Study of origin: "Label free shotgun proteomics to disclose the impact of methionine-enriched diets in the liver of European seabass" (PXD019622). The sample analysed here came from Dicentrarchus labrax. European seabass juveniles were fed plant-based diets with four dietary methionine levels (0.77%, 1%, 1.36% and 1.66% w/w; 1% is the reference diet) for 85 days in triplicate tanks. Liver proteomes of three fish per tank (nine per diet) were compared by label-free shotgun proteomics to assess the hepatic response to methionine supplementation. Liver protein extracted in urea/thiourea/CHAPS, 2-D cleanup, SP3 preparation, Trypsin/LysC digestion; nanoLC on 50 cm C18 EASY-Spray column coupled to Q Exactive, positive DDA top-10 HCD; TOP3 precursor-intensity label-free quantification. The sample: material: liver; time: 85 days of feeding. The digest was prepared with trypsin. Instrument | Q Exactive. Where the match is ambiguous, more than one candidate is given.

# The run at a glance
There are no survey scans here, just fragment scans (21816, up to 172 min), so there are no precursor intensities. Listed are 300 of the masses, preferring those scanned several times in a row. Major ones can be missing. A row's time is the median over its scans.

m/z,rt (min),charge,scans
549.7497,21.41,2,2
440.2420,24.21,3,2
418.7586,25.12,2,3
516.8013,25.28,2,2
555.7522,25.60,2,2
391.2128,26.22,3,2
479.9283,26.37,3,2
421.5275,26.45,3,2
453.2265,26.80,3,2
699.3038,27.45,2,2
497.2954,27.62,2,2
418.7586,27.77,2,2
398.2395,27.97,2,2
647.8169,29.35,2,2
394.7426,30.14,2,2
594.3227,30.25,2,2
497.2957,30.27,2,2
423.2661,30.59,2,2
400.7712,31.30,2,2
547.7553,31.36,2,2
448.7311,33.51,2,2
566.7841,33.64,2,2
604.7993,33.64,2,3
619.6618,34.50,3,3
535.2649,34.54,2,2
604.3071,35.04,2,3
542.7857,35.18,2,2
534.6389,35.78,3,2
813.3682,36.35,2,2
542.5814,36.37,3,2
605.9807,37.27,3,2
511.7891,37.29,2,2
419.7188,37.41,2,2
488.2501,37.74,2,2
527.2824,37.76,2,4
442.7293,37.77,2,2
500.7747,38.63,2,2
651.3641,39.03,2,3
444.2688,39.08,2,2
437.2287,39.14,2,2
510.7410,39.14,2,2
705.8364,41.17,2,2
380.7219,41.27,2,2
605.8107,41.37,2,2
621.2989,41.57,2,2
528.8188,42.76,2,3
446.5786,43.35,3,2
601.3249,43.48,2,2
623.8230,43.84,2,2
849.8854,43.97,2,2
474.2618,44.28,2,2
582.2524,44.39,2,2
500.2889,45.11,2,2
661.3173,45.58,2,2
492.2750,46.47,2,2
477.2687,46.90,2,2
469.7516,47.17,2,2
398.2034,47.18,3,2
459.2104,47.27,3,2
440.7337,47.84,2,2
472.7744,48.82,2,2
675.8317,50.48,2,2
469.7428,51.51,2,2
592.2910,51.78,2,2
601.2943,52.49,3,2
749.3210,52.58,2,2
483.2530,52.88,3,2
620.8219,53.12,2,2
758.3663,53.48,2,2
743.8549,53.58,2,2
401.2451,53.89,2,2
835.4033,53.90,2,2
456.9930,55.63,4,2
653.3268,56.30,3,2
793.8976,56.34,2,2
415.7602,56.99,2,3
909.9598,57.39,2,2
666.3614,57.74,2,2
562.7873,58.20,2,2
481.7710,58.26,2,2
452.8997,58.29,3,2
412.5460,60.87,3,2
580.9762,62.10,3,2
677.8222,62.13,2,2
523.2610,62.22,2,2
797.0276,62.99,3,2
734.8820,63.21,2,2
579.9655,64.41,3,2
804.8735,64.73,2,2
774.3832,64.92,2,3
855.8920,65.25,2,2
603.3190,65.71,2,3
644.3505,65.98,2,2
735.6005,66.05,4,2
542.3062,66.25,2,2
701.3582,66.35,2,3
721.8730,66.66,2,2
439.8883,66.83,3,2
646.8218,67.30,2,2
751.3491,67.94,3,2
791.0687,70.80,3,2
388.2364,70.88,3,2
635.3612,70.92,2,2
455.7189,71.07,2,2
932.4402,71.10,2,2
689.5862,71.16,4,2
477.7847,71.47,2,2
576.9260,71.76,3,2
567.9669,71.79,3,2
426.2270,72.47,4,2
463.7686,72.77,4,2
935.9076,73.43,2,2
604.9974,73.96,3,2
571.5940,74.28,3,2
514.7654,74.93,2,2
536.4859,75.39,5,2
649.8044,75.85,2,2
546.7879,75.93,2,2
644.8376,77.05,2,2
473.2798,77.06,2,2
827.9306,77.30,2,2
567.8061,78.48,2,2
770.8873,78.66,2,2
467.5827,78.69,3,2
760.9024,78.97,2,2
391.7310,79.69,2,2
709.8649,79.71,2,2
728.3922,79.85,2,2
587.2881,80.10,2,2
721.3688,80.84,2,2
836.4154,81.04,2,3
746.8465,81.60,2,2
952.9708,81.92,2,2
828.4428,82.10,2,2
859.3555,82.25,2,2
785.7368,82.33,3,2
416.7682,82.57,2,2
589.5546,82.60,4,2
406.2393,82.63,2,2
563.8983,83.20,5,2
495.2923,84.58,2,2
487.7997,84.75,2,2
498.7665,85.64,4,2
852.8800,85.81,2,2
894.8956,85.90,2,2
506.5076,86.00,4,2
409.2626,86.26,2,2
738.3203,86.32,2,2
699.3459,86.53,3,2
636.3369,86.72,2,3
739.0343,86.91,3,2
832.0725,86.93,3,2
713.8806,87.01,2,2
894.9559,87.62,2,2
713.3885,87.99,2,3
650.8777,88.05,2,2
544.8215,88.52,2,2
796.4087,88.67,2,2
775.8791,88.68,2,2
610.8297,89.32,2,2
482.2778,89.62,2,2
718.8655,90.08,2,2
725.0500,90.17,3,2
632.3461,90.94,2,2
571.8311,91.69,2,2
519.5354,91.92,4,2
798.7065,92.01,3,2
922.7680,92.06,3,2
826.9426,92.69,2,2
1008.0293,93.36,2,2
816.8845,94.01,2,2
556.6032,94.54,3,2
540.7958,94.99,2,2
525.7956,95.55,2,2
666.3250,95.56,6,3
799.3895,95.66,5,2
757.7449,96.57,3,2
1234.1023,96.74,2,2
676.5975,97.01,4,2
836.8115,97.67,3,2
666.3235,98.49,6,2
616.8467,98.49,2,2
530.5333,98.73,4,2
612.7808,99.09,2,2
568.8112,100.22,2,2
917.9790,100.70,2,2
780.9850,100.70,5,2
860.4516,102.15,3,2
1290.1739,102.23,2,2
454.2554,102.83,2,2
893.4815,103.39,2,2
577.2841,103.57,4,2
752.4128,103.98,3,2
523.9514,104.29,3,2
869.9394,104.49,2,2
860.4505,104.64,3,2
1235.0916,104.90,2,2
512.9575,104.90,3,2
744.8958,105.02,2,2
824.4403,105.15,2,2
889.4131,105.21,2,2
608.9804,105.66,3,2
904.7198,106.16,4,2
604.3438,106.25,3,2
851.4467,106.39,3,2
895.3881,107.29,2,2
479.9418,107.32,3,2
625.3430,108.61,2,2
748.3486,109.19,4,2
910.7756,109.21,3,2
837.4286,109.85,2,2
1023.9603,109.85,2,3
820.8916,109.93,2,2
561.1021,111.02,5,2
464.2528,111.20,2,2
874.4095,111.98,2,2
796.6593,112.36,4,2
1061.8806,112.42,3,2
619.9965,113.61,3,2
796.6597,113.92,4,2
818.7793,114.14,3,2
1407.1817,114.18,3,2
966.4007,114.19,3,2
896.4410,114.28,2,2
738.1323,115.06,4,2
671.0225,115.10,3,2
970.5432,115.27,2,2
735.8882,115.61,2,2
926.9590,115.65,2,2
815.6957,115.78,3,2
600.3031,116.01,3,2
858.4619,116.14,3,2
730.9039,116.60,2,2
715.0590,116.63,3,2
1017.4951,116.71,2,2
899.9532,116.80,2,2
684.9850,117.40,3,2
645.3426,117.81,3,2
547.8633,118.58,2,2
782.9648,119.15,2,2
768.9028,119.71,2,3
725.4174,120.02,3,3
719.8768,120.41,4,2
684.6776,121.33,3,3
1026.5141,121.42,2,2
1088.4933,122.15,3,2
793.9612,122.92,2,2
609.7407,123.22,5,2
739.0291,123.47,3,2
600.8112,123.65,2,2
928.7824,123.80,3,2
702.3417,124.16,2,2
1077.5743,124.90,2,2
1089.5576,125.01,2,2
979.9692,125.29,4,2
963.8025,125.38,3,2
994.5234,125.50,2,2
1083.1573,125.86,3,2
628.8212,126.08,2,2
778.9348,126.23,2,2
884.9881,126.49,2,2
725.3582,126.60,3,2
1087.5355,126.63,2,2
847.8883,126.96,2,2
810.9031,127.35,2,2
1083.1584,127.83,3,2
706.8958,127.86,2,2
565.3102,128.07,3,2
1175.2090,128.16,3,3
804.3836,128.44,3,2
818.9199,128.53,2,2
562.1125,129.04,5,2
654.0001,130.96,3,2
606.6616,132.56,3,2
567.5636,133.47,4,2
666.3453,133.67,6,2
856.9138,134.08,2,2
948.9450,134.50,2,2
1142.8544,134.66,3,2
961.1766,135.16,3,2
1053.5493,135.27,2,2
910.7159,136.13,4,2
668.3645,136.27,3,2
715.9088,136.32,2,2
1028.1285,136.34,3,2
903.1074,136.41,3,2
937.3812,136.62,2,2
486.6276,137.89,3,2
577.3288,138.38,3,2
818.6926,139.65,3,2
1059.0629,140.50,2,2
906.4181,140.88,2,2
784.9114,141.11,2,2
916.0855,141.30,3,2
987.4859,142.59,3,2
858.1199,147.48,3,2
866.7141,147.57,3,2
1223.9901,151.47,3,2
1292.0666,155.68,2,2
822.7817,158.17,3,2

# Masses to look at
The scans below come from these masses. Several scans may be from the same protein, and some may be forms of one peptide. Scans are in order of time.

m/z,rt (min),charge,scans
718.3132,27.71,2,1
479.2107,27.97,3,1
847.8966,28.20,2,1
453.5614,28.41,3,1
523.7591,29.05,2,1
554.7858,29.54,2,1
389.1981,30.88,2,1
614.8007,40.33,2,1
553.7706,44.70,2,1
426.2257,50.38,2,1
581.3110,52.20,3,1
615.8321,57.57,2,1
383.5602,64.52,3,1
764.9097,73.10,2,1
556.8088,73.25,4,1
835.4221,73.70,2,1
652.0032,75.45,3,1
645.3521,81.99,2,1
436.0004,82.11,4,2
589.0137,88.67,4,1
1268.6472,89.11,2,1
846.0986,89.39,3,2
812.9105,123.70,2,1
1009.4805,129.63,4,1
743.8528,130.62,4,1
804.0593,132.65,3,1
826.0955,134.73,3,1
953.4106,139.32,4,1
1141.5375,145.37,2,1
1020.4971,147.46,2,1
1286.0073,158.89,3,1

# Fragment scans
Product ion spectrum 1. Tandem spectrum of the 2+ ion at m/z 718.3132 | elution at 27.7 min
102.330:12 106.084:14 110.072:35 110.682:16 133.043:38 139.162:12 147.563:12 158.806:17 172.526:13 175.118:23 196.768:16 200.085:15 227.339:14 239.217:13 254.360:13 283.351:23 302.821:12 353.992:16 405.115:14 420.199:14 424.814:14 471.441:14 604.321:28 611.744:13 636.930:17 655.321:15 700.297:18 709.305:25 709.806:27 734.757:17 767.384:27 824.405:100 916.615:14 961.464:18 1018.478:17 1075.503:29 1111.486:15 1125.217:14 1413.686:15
Ions assigned: 175.12 [y1], 420.20 [y3], 604.32 [y5], 767.38 [y6], 824.41 [y7], 961.46 [y8], 1018.48 [y9], 1075.50 [y10], 709.31 [precursor-H2O^2+], 110.07 [imm(H)], 133.04 [imm(C(cam))], 709.81 [precursor-H2O^2+ iso1]
Best hit: EAC[+57.0215]GGHGYLAMNR (near certain, 99%)
Source protein: Acyl-coenzyme A oxidase (A0A8C4GXS4)

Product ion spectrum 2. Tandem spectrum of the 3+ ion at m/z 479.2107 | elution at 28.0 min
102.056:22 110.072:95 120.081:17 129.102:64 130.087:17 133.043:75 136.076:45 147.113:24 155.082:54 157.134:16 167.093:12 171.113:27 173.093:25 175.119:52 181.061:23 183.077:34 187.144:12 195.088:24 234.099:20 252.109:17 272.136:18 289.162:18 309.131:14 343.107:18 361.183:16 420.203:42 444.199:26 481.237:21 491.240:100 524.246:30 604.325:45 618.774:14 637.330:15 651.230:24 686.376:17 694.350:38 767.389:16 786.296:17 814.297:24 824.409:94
The same neutral mass as scan 1, at another charge and at about the same time. The peaks in common include that scan's y1, y3, y5, y6 and y7.
Ions assigned: 175.12 [y1], 289.16 [y2], 420.20 [y3], 491.24 [y4], 604.33 [y5], 767.39 [y6], 824.41 [y7], 481.24 [y8^2+], 272.14 [y2-NH3], 183.08 [b2-H2O], 343.11 [b3-H2O], 651.23 [b7-H2O], 814.30 [b8-H2O], 102.06 [a1], 173.09 [a2], 167.09 [int. GH-CO], 195.09 [int. GH], 252.11 [int. GGH], 309.13 [int. GGHG], 110.07 [imm(H)], 133.04 [imm(C(cam))], 136.08 [imm(Y)]
Best hit: EAC[+57.0215]GGHGYLAMNR (near certain, 99%)
Source protein: Acyl-coenzyme A oxidase (A0A8C4GXS4)

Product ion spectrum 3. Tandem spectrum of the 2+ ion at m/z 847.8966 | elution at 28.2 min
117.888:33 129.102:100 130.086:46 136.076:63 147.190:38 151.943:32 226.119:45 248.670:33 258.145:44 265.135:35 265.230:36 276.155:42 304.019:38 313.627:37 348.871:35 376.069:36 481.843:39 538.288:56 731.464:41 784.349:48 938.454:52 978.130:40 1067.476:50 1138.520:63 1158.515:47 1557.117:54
Ions assigned: 276.16 [y2], 538.29 [y4], 938.45 [y8], 1067.48 [y9], 1138.52 [y10], 129.10 [y1-H2O], 130.09 [y1-NH3], 258.15 [y2-H2O], 136.08 [imm(Y)]
Best hit: GKENQAEAEAEYVEK (very likely, 90%)
Source protein: Propionyl-CoA carboxylase beta chain, mitochondrial (pccb, A0A8C4H9D3)

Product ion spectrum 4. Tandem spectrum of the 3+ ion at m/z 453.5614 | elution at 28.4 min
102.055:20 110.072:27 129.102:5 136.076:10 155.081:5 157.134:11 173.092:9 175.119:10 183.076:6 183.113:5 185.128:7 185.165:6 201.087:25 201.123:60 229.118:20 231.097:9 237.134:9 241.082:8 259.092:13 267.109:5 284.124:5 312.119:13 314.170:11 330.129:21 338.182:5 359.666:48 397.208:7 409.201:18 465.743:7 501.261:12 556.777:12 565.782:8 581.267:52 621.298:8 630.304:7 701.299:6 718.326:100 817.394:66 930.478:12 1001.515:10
Ions assigned: 175.12 [y1], 338.18 [y2], 581.27 [y4], 718.33 [y5], 359.67 [y5^2+], 817.39 [y6], 409.20 [y6^2+], 930.48 [y7], 465.74 [y7^2+], 1001.52 [y8], 501.26 [y8^2+], 565.78 [y9^2+], 630.30 [y10^2+], 229.12 [b2], 701.30 [y5-NH3], 556.78 [y9-H2O^2+], 621.30 [y10-H2O^2+], 201.12 [a2], 157.13 [int. AI-CO], 173.09 [int. EA-CO], 183.08 [int. EA-H2O], 185.13 [int. AI], 201.09 [int. EA], 231.10 [int. EE-CO], 237.13 [int. VH], 241.08 [int. EE-H2O], 259.09 [int. EE], 267.11 [int. HE], 312.12 [int. EEA-H2O], 314.17 [int. EAI], 330.13 [int. EEA], 102.06 [imm(E)], 110.07 [imm(H)], 136.08 [imm(Y)]
Best hit: VEEAIVHENYR (near certain, 99%)
Source protein: trypsin (A0A8C4NXA2)

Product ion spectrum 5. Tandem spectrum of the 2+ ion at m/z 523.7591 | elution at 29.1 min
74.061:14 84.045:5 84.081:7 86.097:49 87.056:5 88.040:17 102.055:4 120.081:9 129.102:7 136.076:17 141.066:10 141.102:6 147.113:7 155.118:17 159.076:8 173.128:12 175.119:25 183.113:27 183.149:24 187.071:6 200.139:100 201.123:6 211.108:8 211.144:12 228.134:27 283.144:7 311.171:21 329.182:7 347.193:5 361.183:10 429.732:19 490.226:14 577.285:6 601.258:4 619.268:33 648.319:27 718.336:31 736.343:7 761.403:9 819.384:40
Ions assigned: 175.12 [y1], 361.18 [y3], 490.23 [y4], 619.27 [y5], 718.34 [y6], 819.38 [y7], 228.13 [b2], 329.18 [b3], 601.26 [y5-H2O], 211.11 [b2-NH3], 311.17 [b3-H2O], 87.06 [a1], 200.14 [a2], 159.08 [int. AD-CO], 173.13 [int. TV-CO], 183.11 [int. TV-H2O], 187.07 [int. AD], 201.12 [int. TV], 74.06 [imm(T)], 84.05 [imm(E-H2O)], 86.10 [imm(L/I)], 88.04 [imm(D)], 102.06 [imm(E)]
Best hit: NLTVEEADR (near certain, 99%)
Source protein: Catalase (cat, A0A8C4IF59)

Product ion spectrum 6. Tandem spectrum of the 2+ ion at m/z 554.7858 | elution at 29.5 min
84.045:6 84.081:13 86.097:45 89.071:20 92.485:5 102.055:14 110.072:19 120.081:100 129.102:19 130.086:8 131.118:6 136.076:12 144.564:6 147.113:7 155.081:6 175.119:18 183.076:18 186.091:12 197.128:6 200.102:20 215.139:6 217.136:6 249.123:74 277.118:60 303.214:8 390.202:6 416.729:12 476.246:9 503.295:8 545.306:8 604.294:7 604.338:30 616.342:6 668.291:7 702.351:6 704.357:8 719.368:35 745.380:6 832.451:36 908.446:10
Ions assigned: 147.11 [y1], 303.21 [y2], 503.30 [y4], 604.34 [y5], 719.37 [y6], 832.45 [y7], 416.73 [y7^2+], 277.12 [b2], 390.20 [b3], 129.10 [y1-H2O], 130.09 [y1-NH3], 249.12 [a2], 84.05 [imm(E-H2O)], 84.08 [imm(K-NH3)], 86.10 [imm(L/I)], 102.06 [imm(E)], 120.08 [imm(F)]
Best hit: FELDTAERK (near certain, 99%)
Source protein: Dolichyl-diphosphooligosaccharide--protein glycosyltransferase subunit 2 (rpn2, A0A8C4FDG4)

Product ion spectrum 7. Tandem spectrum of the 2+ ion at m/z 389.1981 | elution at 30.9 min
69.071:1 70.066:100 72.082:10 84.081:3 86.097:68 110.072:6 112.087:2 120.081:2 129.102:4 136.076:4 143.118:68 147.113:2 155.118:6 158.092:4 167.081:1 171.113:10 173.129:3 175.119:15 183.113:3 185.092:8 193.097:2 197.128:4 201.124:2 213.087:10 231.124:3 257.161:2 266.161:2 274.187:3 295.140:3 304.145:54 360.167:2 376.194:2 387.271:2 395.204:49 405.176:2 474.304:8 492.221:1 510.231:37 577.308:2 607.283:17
Ions assigned: 175.12 [y1], 395.20 [y3], 510.23 [y4], 607.28 [y5], 304.15 [y5^2+], 171.11 [b2], 158.09 [y1-NH3], 492.22 [y4-H2O], 295.14 [y5-H2O^2+], 143.12 [a2], 185.09 [int. PD-CO], 213.09 [int. PD], 70.07 [imm(P)], 86.10 [imm(L/I)], 112.09 [imm(R-NH3)], 136.08 [imm(Y)]
Best hit: GLPDGYR (very likely, 95%)
Source protein: Catalase (cat, A0A8C4IF59)

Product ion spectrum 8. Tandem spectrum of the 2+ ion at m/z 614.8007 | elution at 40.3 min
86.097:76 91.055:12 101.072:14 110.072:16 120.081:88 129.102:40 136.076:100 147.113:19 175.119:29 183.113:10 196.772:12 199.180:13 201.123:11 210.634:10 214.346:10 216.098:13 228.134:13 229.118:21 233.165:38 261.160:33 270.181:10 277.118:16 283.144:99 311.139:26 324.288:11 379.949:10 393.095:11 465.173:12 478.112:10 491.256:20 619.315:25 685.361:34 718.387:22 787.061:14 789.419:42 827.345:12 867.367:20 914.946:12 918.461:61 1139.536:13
Ions assigned: 175.12 [y1], 491.26 [y4], 619.32 [y5], 718.39 [y6], 789.42 [y7], 918.46 [y8], 311.14 [b2], 283.14 [a2], 216.10 [int. NT], 228.13 [int. VQ], 277.12 [int. FE], 101.07 [imm(Q)], 120.08 [imm(F)], 136.08 [imm(Y)]
Best hit: YFEAVQNTTR (near certain, 99%)
Source protein: E3 ubiquitin-protein ligase (ubr1, A0A8C4GMN2)

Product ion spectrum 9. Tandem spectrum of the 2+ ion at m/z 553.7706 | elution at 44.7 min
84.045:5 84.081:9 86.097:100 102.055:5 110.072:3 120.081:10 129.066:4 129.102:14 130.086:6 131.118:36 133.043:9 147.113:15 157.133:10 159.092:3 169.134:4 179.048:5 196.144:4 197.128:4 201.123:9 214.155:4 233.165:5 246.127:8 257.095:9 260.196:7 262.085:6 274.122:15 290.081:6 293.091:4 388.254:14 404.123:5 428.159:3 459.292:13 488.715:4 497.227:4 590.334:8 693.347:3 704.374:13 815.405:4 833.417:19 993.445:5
Ions assigned: 147.11 [y1], 260.20 [y2], 388.25 [y4], 459.29 [y5], 590.33 [y6], 704.37 [y7], 833.42 [y8], 993.45 [y9], 497.23 [y9^2+], 274.12 [b2], 129.10 [y1-H2O], 130.09 [y1-NH3], 815.41 [y8-H2O], 488.72 [y9-NH3^2+], 246.13 [a2], 129.07 [int. AG], 262.09 [int. C[+57.0215]E-CO], 290.08 [int. C[+57.0215]E], 404.12 [int. C[+57.0215]EN], 84.05 [imm(E-H2O)], 84.08 [imm(K-NH3)], 86.10 [imm(L/I)], 102.06 [imm(E)], 133.04 [imm(C(cam))]
Best hit: LC[+57.0215]ENMAGALK (near certain, 99%)
Source protein: Catalase (cat, A0A8C4IF59)

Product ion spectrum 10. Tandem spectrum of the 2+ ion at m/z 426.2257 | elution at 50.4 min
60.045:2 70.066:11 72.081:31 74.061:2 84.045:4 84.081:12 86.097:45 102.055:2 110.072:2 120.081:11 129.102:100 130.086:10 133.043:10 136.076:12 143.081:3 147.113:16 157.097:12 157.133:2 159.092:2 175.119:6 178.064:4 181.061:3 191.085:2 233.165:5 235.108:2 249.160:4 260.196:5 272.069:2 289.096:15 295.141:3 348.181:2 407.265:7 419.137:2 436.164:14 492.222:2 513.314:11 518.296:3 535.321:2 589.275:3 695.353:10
Ions assigned: 147.11 [y1], 260.20 [y2], 407.27 [y3], 535.32 [y4], 695.35 [y5], 348.18 [y5^2+], 157.10 [b2], 130.09 [y1-NH3], 518.30 [y4-NH3], 129.10 [a2], 289.10 [int. C[+57.0215]Q], 436.16 [int. C[+57.0215]QF], 72.08 [imm(V)], 84.05 [imm(Q-NH3)], 84.08 [imm(K-NH3)], 86.10 [imm(L/I)], 120.08 [imm(F)], 133.04 [imm(C(cam))]
Best hit: GVC[+57.0215]QFLK (near certain, 99%)
Source protein: Dolichyl-diphosphooligosaccharide--protein glycosyltransferase subunit 2 (rpn2, A0A8C4FDG4)

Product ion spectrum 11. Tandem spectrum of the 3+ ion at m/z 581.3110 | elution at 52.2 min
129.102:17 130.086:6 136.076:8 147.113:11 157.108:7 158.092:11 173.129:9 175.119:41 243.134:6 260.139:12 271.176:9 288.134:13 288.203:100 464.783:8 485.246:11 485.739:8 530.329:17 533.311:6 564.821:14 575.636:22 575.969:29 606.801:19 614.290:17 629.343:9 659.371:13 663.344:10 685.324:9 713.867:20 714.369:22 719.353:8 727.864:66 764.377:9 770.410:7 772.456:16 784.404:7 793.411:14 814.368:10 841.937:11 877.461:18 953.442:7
Ions assigned: 175.12 [y1], 288.20 [y2], 530.33 [y4], 659.37 [y5], 772.46 [y6], 464.78 [y7^2+], 564.82 [y9^2+], 629.34 [y10^2+], 793.41 [y13^2+], 485.25 [b4], 614.29 [b5], 685.32 [b6], 814.37 [b7], 485.74 [b8^2+], 606.80 [b10^2+], 663.34 [b11^2+], 727.86 [b12^2+], 784.40 [b13^2+], 157.11 [y1-H2O], 158.09 [y1-NH3], 271.18 [y2-NH3], 953.44 [b8-NH3], 719.35 [b12-NH3^2+], 575.64 [precursor-NH3^3+], 243.13 [int. LE], 575.97 [precursor-NH3^3+ iso1]
Best hit: RAQEEAERLELELR (near certain, 99%)
Source protein: a variant or close relative of FERM domain-containing protein (LOC127378892, A0A8C4ILA5)

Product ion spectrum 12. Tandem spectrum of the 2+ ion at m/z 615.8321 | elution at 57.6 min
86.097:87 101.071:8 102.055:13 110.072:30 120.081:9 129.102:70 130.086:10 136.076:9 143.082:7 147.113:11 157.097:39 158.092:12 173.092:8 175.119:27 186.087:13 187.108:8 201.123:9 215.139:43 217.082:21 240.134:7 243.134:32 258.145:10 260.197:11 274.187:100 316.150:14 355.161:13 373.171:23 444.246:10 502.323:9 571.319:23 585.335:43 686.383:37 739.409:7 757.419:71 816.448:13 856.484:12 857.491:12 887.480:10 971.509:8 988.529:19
Ions assigned: 147.11 [y1], 260.20 [y2], 502.32 [y4], 816.45 [y7], 887.48 [y8], 444.25 [y8^2+], 988.53 [y9], 243.13 [b2], 129.10 [y1-H2O], 130.09 [y1-NH3], 971.51 [y9-NH3], 215.14 [a2], 86.10 [imm(L/I)], 102.06 [imm(E)]
Best hit: LETANAELELK (near certain, 99%)
Source protein: IF rod domain-containing protein (LOC127374554, A0A8C4DVU4)

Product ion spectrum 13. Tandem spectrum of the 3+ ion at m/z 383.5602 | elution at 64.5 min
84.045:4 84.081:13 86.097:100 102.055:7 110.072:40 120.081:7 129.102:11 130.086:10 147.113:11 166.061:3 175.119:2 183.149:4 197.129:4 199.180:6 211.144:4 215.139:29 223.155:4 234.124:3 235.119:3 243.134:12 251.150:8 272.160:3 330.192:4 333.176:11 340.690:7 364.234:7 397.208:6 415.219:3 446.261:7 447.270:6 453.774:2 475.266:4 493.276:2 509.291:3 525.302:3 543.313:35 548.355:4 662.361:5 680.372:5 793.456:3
Ions assigned: 147.11 [y1], 333.18 [y3], 446.26 [y4], 543.31 [y5], 272.16 [y5^2+], 680.37 [y6], 340.69 [y6^2+], 793.46 [y7], 453.77 [y8^2+], 243.13 [b2], 129.10 [y1-H2O], 130.09 [y1-NH3], 525.30 [y5-H2O], 662.36 [y6-H2O], 509.29 [y9-H2O^2+], 215.14 [a2], 183.15 [int. PL-CO], 211.14 [int. PL], 223.16 [int. LH-CO], 235.12 [int. HP], 251.15 [int. LH], 364.23 [int. LLH], 397.21 [int. PLGE], 493.28 [int. ELLH], 84.05 [imm(E-H2O)], 84.08 [imm(K-NH3)], 86.10 [imm(L/I)], 102.06 [imm(E)], 110.07 [imm(H)]
Best hit: LELLHPLGEK (near certain, 99%)
Source protein: Methylmalonyl-CoA epimerase, mitochondrial (mcee, A0A8P4GB50)

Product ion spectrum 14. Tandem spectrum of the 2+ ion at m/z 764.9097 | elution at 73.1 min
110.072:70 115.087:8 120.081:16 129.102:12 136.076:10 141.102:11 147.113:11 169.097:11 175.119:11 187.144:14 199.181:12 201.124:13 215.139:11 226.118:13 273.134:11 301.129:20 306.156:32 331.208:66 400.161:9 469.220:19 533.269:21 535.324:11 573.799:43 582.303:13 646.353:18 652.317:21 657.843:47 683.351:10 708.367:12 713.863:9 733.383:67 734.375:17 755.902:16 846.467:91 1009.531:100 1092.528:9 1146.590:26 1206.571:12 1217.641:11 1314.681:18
Ions assigned: 175.12 [y1], 331.21 [y3], 533.27 [y5], 646.35 [y6], 733.38 [y7], 846.47 [y8], 1009.53 [y9], 1146.59 [y10], 573.80 [y10^2+], 1314.68 [y12], 657.84 [y12^2+], 708.37 [y13^2+], 215.14 [b2], 683.35 [b6], 187.14 [a2], 755.90 [precursor-H2O^2+], 141.10 [int. PA-CO], 169.10 [int. PA], 201.12 [int. LS], 273.13 [int. HY-CO], 301.13 [int. HY], 306.16 [int. PAH], 469.22 [int. PAHY], 582.30 [int. PAHYL], 110.07 [imm(H)], 136.08 [imm(Y)]
Best hit: LTPAHYLSLSDVGR (near certain, 99%)
Source protein: Dolichyl-diphosphooligosaccharide--protein glycosyltransferase subunit 2 (rpn2, A0A8C4FDG4)

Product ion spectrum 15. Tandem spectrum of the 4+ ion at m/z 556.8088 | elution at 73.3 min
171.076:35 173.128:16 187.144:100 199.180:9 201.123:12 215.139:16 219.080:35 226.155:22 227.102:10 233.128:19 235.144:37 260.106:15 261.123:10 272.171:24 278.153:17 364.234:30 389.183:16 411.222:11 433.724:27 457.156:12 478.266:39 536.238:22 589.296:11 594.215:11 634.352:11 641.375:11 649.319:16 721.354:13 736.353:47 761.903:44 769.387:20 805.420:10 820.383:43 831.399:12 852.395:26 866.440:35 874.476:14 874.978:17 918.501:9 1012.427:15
Ions assigned: 805.42 [y6], 918.50 [y7], 761.90 [y12^2+], 874.48 [y14^2+], 215.14 [b2], 187.14 [a2], 874.98 [y14^2+ iso1]
Best hit: TLYVPKPEIQHLFREPEK (very likely, 90%)
Source protein: Dolichyl-diphosphooligosaccharide--protein glycosyltransferase subunit 2 (rpn2, A0A8C4FDG4)

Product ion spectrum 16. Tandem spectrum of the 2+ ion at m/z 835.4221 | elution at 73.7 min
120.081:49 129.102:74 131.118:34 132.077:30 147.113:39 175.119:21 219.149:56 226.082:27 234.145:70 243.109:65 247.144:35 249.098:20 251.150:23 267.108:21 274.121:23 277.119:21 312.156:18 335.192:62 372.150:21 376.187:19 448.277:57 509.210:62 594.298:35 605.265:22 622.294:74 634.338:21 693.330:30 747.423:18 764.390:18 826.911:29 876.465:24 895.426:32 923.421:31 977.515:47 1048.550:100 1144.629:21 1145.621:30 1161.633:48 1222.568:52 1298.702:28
Ions assigned: 147.11 [y1], 234.15 [y2], 335.19 [y3], 448.28 [y4], 634.34 [y6], 747.42 [y7], 876.47 [y8], 977.52 [y9], 1048.55 [y10], 1161.63 [y11], 1298.70 [y12], 243.11 [b2], 372.15 [b3], 509.21 [b4], 622.29 [b5], 693.33 [b6], 923.42 [b8], 1222.57 [b11], 129.10 [y1-H2O], 226.08 [b2-NH3], 605.27 [b5-NH3], 594.30 [a5], 895.43 [a8], 826.91 [precursor-NH3^2+], 249.10 [int. EH-H2O], 251.15 [int. HL], 267.11 [int. EH]
Best hit: NQEHLATELADLTSK (near certain, 99%)
Source protein: a variant or close relative of FERM domain-containing protein (LOC127378892, A0A8C4ILA5)

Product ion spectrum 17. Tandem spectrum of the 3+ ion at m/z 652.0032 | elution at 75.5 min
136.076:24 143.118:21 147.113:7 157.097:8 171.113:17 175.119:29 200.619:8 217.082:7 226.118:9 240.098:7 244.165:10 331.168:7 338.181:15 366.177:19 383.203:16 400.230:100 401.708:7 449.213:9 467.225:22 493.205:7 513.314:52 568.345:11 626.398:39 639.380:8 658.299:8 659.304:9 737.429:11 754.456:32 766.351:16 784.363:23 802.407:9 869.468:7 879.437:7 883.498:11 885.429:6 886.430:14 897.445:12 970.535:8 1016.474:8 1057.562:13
Ions assigned: 175.12 [y1], 400.23 [y3], 200.62 [y3^2+], 513.31 [y4], 626.40 [y5], 754.46 [y6], 883.50 [y7], 970.54 [y8], 1057.56 [y9], 366.18 [b3], 467.23 [b4], 784.36 [b7], 897.45 [b8], 383.20 [y3-NH3], 737.43 [y6-NH3], 449.21 [b4-H2O], 766.35 [b7-H2O], 879.44 [b8-H2O], 338.18 [a3], 217.08 [int. SE], 226.12 [int. PQ], 136.08 [imm(Y)]
Best hit: EVHTPGYLSSEQLLPQR (near certain, 99%)
Source protein: a variant or close relative of FERM domain-containing protein (LOC127378892, A0A8C4ILA5)

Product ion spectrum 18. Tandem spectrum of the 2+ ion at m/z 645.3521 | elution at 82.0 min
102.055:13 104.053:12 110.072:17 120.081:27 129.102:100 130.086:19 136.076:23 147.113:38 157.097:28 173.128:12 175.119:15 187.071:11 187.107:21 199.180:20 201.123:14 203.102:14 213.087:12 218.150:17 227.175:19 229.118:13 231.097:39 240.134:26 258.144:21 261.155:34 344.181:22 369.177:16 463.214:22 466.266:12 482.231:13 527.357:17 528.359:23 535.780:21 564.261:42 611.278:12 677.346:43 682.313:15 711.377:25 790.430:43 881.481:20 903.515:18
Ions assigned: 147.11 [y1], 261.16 [y2], 463.21 [y4], 564.26 [y5], 677.35 [y6], 790.43 [y7], 903.52 [y8], 157.10 [b2], 258.14 [b3], 130.09 [y1-NH3], 240.13 [b3-H2O], 369.18 [b4-H2O], 129.10 [a2], 173.13 [int. VT-CO], 199.18 [int. LL-CO], 201.12 [int. VT], 203.10 [int. TE-CO], 213.09 [int. TE-H2O], 227.18 [int. LL], 231.10 [int. TE], 344.18 [int. TEL], 102.06 [imm(E)]
Best hit: GVTELLLTSDNK (near certain, 99%)
Source protein: Beta-galactosidase (LOC127362538, A0A8C4EGK3)

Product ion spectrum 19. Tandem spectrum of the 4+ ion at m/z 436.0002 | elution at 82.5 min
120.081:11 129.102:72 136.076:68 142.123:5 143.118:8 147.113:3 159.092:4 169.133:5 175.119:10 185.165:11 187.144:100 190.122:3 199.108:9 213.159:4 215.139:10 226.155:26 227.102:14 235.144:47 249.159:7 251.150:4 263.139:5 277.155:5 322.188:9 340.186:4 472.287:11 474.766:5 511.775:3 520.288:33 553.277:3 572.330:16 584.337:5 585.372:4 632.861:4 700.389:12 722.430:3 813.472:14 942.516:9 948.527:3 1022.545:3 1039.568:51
Compared with scan 15, the neutral mass is about 483.23 Da lighter. Shared peaks include that scan's b2. Moved by the same mass, divided by the ion's charge: that scan's y6 to 322.19 (y2 here), y12^2+ to 520.29 (y8^2+ here), y14^2+ to 632.86 (y10^2+ here).
Ions assigned: 175.12 [y1], 322.19 [y2], 572.33 [y4], 700.39 [y5], 813.47 [y6], 942.52 [y7], 1039.57 [y8], 520.29 [y8^2+], 584.34 [y9^2+], 632.86 [y10^2+], 215.14 [b2], 1022.55 [y8-NH3], 511.78 [y8-NH3^2+], 187.14 [a2], 199.11 [int. PE-CO], 226.16 [int. PK], 227.10 [int. PE], 235.14 [int. YV-CO], 249.16 [int. LY-CO], 251.15 [int. HL], 263.14 [int. YV], 277.16 [int. LY], 340.19 [int. PEI], 120.08 [imm(F)], 136.08 [imm(Y)]
Best hit: TLYVPKPEIQHLFR (near certain, 99%)
Source protein: Dolichyl-diphosphooligosaccharide--protein glycosyltransferase subunit 2 (rpn2, A0A8C4FDG4)

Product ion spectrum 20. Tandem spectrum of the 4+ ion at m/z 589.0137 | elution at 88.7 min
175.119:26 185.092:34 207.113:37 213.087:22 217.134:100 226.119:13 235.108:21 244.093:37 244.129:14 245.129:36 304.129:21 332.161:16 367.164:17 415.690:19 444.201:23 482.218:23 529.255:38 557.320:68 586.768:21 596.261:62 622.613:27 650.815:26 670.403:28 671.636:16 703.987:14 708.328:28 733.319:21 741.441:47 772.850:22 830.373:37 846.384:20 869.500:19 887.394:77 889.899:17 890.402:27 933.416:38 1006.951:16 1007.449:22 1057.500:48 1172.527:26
Ions assigned: 175.12 [y1], 482.22 [y3], 596.26 [y4], 733.32 [y5], 367.16 [y5^2+], 830.37 [y6], 415.69 [y6^2+], 887.39 [y7], 444.20 [y7^2+], 1057.50 [y9], 529.26 [y9^2+], 1172.53 [y10], 586.77 [y10^2+], 650.82 [y11^2+], 708.33 [y12^2+], 772.85 [y13^2+], 846.38 [y14^2+], 889.90 [y15^2+], 933.42 [y16^2+], 622.61 [y16^3+], 1006.95 [y17^2+], 671.64 [y17^3+], 703.99 [y18^3+], 244.09 [b3], 185.09 [int. DP-CO], 207.11 [int. FS-CO], 213.09 [int. DP], 217.13 [int. PF-CO], 235.11 [int. FS], 244.13 [int. DK], 245.13 [int. PF], 332.16 [int. PFS], 890.40 [y15^2+ iso1], 1007.45 [y17^2+ iso1]
Best hit: GADPFSSFEDKDGLGPHNFC[+57.0215]R (near certain, 99%)
Source protein: trypsin (A0A8C4NXA2)

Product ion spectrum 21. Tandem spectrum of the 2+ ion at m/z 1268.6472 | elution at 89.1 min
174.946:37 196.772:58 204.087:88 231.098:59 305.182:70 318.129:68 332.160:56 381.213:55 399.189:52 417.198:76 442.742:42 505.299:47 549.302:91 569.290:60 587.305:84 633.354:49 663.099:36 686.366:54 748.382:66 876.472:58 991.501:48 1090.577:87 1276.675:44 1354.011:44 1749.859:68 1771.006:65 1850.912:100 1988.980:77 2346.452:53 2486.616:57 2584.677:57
Ions assigned: 305.18 [y3], 505.30 [y5], 633.35 [y6], 748.38 [y7], 876.47 [y8], 991.50 [y9], 1090.58 [y10], 1276.68 [y12], 1749.86 [y16], 1850.91 [y17], 417.20 [b4], 587.31 [b6], 686.37 [b7], 399.19 [b4-H2O], 569.29 [b6-H2O], 231.10 [int. TE], 318.13 [int. STE]
Best hit: VSTEVAVTNMDLSVVDKDQSIGTK (near certain, 99%)
Source protein: Dolichyl-diphosphooligosaccharide--protein glycosyltransferase subunit 2 (rpn2, A0A8C4FDG4)

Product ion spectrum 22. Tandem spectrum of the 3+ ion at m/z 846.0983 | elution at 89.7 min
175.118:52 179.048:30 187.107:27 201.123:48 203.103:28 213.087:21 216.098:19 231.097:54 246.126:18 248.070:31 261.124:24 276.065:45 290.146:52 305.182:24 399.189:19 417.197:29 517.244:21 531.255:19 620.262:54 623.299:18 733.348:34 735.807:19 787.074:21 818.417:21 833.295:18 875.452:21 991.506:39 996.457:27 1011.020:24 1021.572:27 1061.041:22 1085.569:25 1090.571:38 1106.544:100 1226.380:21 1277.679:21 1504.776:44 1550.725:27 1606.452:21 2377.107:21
The same neutral mass as scan 21, at another charge. Shared peaks include that scan's b4, y3, y9 and y10.
Ions assigned: 305.18 [y3], 991.51 [y9], 1090.57 [y10], 1504.78 [y14], 818.42 [y15^2+], 1011.02 [y19^2+], 187.11 [b2], 417.20 [b4], 201.12 [y4-NH3^2+], 399.19 [b4-H2O]
Best hit: VSTEVAVTNMDLSVVDKDQSIGTK (very likely, 90%)
Source protein: Dolichyl-diphosphooligosaccharide--protein glycosyltransferase subunit 2 (rpn2, A0A8C4FDG4)

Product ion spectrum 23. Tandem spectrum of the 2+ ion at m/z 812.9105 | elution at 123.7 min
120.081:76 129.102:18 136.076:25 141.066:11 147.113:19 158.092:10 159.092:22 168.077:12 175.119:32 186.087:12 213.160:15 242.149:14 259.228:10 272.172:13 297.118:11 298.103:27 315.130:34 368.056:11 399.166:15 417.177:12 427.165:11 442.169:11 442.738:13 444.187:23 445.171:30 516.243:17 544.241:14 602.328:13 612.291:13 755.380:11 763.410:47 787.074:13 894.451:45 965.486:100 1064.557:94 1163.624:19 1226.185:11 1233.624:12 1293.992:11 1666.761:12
Ions assigned: 175.12 [y1], 763.41 [y7], 894.45 [y8], 965.49 [y9], 1064.56 [y10], 1163.62 [y11], 186.09 [b2], 315.13 [b3], 602.33 [y5-NH3], 168.08 [b2-H2O], 297.12 [b3-H2O], 298.10 [b3-NH3], 444.19 [b4-H2O], 445.17 [b4-NH3], 544.24 [b5-NH3], 158.09 [a2], 120.08 [imm(F)]
Best hit: QGEFVVAMGSPFSLR (near certain, 99%)
Source protein: Serine protease HTRA2, mitochondrial (LOC127355090, A0A8C4H3S8)

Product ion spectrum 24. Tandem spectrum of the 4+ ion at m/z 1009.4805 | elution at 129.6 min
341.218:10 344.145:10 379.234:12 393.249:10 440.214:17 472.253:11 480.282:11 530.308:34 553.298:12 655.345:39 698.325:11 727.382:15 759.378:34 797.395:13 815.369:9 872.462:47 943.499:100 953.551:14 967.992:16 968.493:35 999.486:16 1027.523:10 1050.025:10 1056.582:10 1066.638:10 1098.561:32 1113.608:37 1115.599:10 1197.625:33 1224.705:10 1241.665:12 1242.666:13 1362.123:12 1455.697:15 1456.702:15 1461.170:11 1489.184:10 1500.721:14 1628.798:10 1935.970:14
Ions assigned: -
Best hit: not identified

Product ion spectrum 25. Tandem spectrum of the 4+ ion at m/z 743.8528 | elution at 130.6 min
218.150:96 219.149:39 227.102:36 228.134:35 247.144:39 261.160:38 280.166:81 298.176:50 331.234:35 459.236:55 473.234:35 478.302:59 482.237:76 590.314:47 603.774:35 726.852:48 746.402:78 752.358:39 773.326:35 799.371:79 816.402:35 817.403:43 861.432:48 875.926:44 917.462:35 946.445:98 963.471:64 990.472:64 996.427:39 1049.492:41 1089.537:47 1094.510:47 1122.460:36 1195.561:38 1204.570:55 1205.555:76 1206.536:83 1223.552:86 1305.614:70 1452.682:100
Ions assigned: 218.15 [y2], 331.23 [y3], 478.30 [y4], 746.40 [y6], 861.43 [y7], 990.47 [y8], 1089.54 [y9], 1204.57 [y10], 1305.61 [y11], 1452.68 [y12], 726.85 [y12^2+], 228.13 [b2], 816.40 [b7], 963.47 [b8], 482.24 [b8^2+], 1094.51 [b9], 1223.55 [b10], 799.37 [b7-NH3], 946.45 [b8-NH3], 473.23 [b8-H2O^2+], 1206.54 [b10-NH3], 752.36 [b13-NH3^2+], 1195.56 [a10], 219.15 [int. VF-CO], 227.10 [int. EP], 247.14 [int. VF], 261.16 [int. FI], 280.17 [int. PTV-H2O], 298.18 [int. PTV]
Best hit: QVDRPGYFMEPTVFTDVEDHMFIAK (near certain, 99%)
Source protein: formyltetrahydrofolate dehydrogenase (aldh1l2, A0A8P4KPP6)

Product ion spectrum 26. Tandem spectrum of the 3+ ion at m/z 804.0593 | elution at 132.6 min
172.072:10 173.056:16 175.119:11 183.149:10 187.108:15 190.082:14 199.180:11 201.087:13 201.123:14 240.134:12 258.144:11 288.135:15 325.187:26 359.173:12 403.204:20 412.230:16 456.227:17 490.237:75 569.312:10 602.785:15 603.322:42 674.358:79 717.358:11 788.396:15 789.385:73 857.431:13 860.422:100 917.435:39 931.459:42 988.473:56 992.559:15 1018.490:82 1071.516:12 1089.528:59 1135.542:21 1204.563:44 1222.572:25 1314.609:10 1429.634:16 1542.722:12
Ions assigned: 175.12 [y1], 403.20 [y3], 490.24 [y4], 603.32 [y5], 674.36 [y6], 789.39 [y7], 860.42 [y8], 931.46 [y9], 1018.49 [y10], 1089.53 [y11], 717.36 [b6], 788.40 [b7], 917.44 [b8], 988.47 [b9], 1135.54 [b10], 1222.57 [b11], 1071.52 [y11-H2O], 1204.56 [b11-H2O], 602.79 [b11-H2O^2+], 187.11 [int. SV], 201.09 [int. AE], 201.12 [int. SL], 240.13 [int. SVA-H2O], 258.14 [int. SVA]
Best hit: KSWDSLAEAFSVASAADALSNNR (near certain, 99%)
Source protein: Dolichyl-diphosphooligosaccharide--protein glycosyltransferase subunit 2 (rpn2, A0A8C4FDG4)

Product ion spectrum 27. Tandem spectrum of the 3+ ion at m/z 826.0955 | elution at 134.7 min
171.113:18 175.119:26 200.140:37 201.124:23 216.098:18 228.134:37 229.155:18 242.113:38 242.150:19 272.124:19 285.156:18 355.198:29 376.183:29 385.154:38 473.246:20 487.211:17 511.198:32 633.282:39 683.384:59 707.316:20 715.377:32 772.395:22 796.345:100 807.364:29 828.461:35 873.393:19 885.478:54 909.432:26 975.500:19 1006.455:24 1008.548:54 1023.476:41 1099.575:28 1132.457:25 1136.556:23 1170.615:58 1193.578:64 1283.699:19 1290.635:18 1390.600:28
Ions assigned: 376.18 [y3], 633.28 [y5], 796.35 [y6], 909.43 [y7], 1023.48 [y8], 1136.56 [y9], 1193.58 [y10], 715.38 [b6], 828.46 [b7], 885.48 [b8], 1099.58 [b10], 1170.62 [b11], 1283.70 [b12], 487.21 [y4-NH3], 1006.46 [y8-NH3], 171.11 [int. LG], 200.14 [int. LN-CO], 228.13 [int. LN], 242.15 [int. ALG], 272.12 [int. GVD], 285.16 [int. GLN]
Best hit: KGTELWLGVDALGLNIYEQNDK (near certain, 99%)
Source protein: a variant or close relative of FERM domain-containing protein (LOC127378892, A0A8C4ILA5)

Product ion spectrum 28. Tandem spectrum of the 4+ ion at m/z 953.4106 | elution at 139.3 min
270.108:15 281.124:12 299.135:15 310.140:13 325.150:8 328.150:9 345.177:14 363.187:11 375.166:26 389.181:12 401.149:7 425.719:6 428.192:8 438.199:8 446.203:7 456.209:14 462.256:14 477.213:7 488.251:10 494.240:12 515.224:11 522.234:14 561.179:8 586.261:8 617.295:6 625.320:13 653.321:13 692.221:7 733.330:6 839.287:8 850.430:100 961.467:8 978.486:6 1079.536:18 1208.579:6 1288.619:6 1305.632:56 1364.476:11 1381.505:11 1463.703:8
Ions assigned: 363.19 [y3], 462.26 [y4], 625.32 [y5], 850.43 [y7], 425.72 [y7^2+], 978.49 [y8], 1079.54 [y9], 1208.58 [y10], 1305.63 [y11], 653.32 [y11^2+], 1463.70 [y13], 270.11 [b3], 401.15 [b4], 561.18 [b5], 692.22 [b6], 839.29 [b7], 1381.51 [b13], 345.18 [y3-H2O], 961.47 [y8-NH3], 1364.48 [b13-NH3], 281.12 [int. PNS-H2O], 299.14 [int. PNS], 310.14 [int. PET-H2O], 328.15 [int. PET], 375.17 [int. PNY], 389.18 [int. PQY], 446.20 [int. APNY], 456.21 [int. PETQ], 488.25 [int. PQYV], 522.23 [int. PNYF], 617.30 [int. PQYVE], 733.33 [int. PNYFPN]
Best hit: DGPMC[+57.0215]MFDNQGGAPNYFPNSFSAPETQPQYVESK (very likely, 90%)
Source protein: Catalase (cat, A0A8C4IF59)

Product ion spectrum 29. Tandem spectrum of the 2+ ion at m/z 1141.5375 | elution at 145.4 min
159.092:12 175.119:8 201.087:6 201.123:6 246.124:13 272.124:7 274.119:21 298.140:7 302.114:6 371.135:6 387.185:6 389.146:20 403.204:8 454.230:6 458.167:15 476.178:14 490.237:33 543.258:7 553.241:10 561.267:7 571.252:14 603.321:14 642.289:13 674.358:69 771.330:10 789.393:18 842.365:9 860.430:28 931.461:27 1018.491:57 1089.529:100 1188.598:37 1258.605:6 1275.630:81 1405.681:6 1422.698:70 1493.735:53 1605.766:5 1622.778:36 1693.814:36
Against scan 26, the neutral mass is about 128.10 Da lighter. Recurring here: that scan's y4, y5, y6, y7, y8, y9, y10 and y11.
Ions assigned: 175.12 [y1], 403.20 [y3], 490.24 [y4], 603.32 [y5], 674.36 [y6], 789.39 [y7], 860.43 [y8], 931.46 [y9], 1018.49 [y10], 1089.53 [y11], 1188.60 [y12], 1275.63 [y13], 1422.70 [y14], 1493.74 [y15], 1622.78 [y16], 1693.81 [y17], 274.12 [b2], 389.15 [b3], 476.18 [b4], 1258.61 [y13-NH3], 1405.68 [y14-NH3], 371.14 [b3-H2O], 458.17 [b4-H2O], 571.25 [b5-H2O], 642.29 [b6-H2O], 771.33 [b7-H2O], 842.37 [b8-H2O], 246.12 [a2], 201.09 [int. AE], 201.12 [int. SL], 272.12 [int. AEA], 302.11 [int. WD], 387.19 [int. DSLA], 159.09 [imm(W)]
Best hit: SWDSLAEAFSVASAADALSNNR (near certain, 99%)
Source protein: Dolichyl-diphosphooligosaccharide--protein glycosyltransferase subunit 2 (rpn2, A0A8C4FDG4)

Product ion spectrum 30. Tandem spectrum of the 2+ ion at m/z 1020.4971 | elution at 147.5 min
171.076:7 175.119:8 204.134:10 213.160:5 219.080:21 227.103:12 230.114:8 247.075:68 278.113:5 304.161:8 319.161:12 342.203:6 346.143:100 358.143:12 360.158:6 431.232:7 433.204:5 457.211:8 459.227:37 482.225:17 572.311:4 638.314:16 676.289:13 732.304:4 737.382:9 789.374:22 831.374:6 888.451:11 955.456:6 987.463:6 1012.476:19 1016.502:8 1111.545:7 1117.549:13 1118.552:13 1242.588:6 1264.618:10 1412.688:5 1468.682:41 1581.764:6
Ions assigned: -
Best hit: none found

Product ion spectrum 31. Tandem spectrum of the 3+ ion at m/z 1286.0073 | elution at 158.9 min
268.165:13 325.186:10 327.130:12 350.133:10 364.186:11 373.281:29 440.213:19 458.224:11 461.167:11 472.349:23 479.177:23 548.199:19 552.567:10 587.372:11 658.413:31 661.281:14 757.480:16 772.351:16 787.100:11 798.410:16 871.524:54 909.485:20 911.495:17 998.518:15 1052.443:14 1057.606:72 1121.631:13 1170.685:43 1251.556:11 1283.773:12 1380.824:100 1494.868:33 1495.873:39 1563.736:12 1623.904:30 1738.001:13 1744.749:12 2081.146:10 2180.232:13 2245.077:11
Ions assigned: 373.28 [y3], 472.35 [y4], 587.37 [y5], 658.41 [y6], 757.48 [y7], 871.52 [y8], 1057.61 [y9], 1170.69 [y10], 1283.77 [y11], 1380.82 [y12], 1494.87 [y13], 1623.90 [y14], 2081.15 [y19], 479.18 [b4], 1563.74 [b14], 461.17 [b4-H2O], 548.20 [b5-H2O], 661.28 [b6-H2O], 325.19 [int. NPI], 350.13 [int. FDS], 364.19 [int. YSL], 458.22 [int. TLEN], 1495.87 [y13 iso1]
Best hit: SEFDSISGTYSLYLIVGDATLENPILWNVADVILK (very likely, 90%)
Source protein: Dolichyl-diphosphooligosaccharide--protein glycosyltransferase subunit 2 (rpn2, A0A8C4FDG4)

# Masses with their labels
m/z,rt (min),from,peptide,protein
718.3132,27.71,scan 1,EAC[+57.0215]GGHGYLAMNR,Acyl-coenzyme A oxidase (A0A8C4GXS4)
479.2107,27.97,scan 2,EAC[+57.0215]GGHGYLAMNR,Acyl-coenzyme A oxidase (A0A8C4GXS4)
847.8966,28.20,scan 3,GKENQAEAEAEYVEK,pccb
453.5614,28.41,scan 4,VEEAIVHENYR,trypsin (A0A8C4NXA2)
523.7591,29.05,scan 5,NLTVEEADR,cat
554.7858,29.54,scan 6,FELDTAERK,rpn2
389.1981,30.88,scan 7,GLPDGYR,cat
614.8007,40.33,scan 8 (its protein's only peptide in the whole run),YFEAVQNTTR,ubr1 (rests on one peptide)
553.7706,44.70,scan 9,LC[+57.0215]ENMAGALK,cat
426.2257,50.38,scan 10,GVC[+57.0215]QFLK,rpn2
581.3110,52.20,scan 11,RAQEEAERLELELR,a variant or close relative of FERM domain-containing protein (A0A8C4ILA5)
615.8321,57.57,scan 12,LETANAELELK,IF rod domain-containing protein (A0A8C4DVU4)
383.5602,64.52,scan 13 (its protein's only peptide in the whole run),LELLHPLGEK,mcee (rests on one peptide)
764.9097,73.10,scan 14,LTPAHYLSLSDVGR,rpn2
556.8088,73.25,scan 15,TLYVPKPEIQHLFREPEK,rpn2
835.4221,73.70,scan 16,NQEHLATELADLTSK,a variant or close relative of FERM domain-containing protein (A0A8C4ILA5)
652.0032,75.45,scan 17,EVHTPGYLSSEQLLPQR,a variant or close relative of FERM domain-containing protein (A0A8C4ILA5)
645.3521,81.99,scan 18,GVTELLLTSDNK,Beta-galactosidase (A0A8C4EGK3)
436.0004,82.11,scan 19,TLYVPKPEIQHLFR,rpn2
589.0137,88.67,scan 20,GADPFSSFEDKDGLGPHNFC[+57.0215]R,trypsin (A0A8C4NXA2)
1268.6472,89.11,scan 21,VSTEVAVTNMDLSVVDKDQSIGTK,rpn2
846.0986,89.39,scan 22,VSTEVAVTNMDLSVVDKDQSIGTK,rpn2
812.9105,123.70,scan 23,QGEFVVAMGSPFSLR,"Serine protease HTRA2, mitochondrial (A0A8C4H3S8)"
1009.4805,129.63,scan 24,unknown,-
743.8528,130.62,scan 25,QVDRPGYFMEPTVFTDVEDHMFIAK,aldh1l2
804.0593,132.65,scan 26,KSWDSLAEAFSVASAADALSNNR,rpn2
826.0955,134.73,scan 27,KGTELWLGVDALGLNIYEQNDK,a variant or close relative of FERM domain-containing protein (A0A8C4ILA5)
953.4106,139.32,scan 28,DGPMC[+57.0215]MFDNQGGAPNYFPNSFSAPETQPQYVESK,cat
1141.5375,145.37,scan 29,SWDSLAEAFSVASAADALSNNR,rpn2
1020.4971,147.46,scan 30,unknown,-
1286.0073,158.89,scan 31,SEFDSISGTYSLYLIVGDATLENPILWNVADVILK,rpn2

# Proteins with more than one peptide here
- Scans 4 and 20: 2 peptides of trypsin (A0A8C4NXA2). These scans cover residues 214-234 and 410-420 of its 579 residues.
- Scans 5, 7, 9 and 28: 4 peptides of Catalase (cat, A0A8C4IF59). These scans cover residues 204-210, 244-252, 389-422 and 459-468 of its 527 residues.
- Scans 6, 10, 14, 15, 19, 21, 22, 26, 29 and 31: 9 peptides of Dolichyl-diphosphooligosaccharide--protein glycosyltransferase subunit 2 (rpn2, A0A8C4FDG4). These scans cover residues 37-50, 84-90, 258-280, 376-399, 468-511 and 525-542 of its 677 residues.
- Scans 11, 16, 17 and 27: 4 peptides of FERM domain-containing protein (LOC127378892, A0A8C4ILA5) or of its close relatives.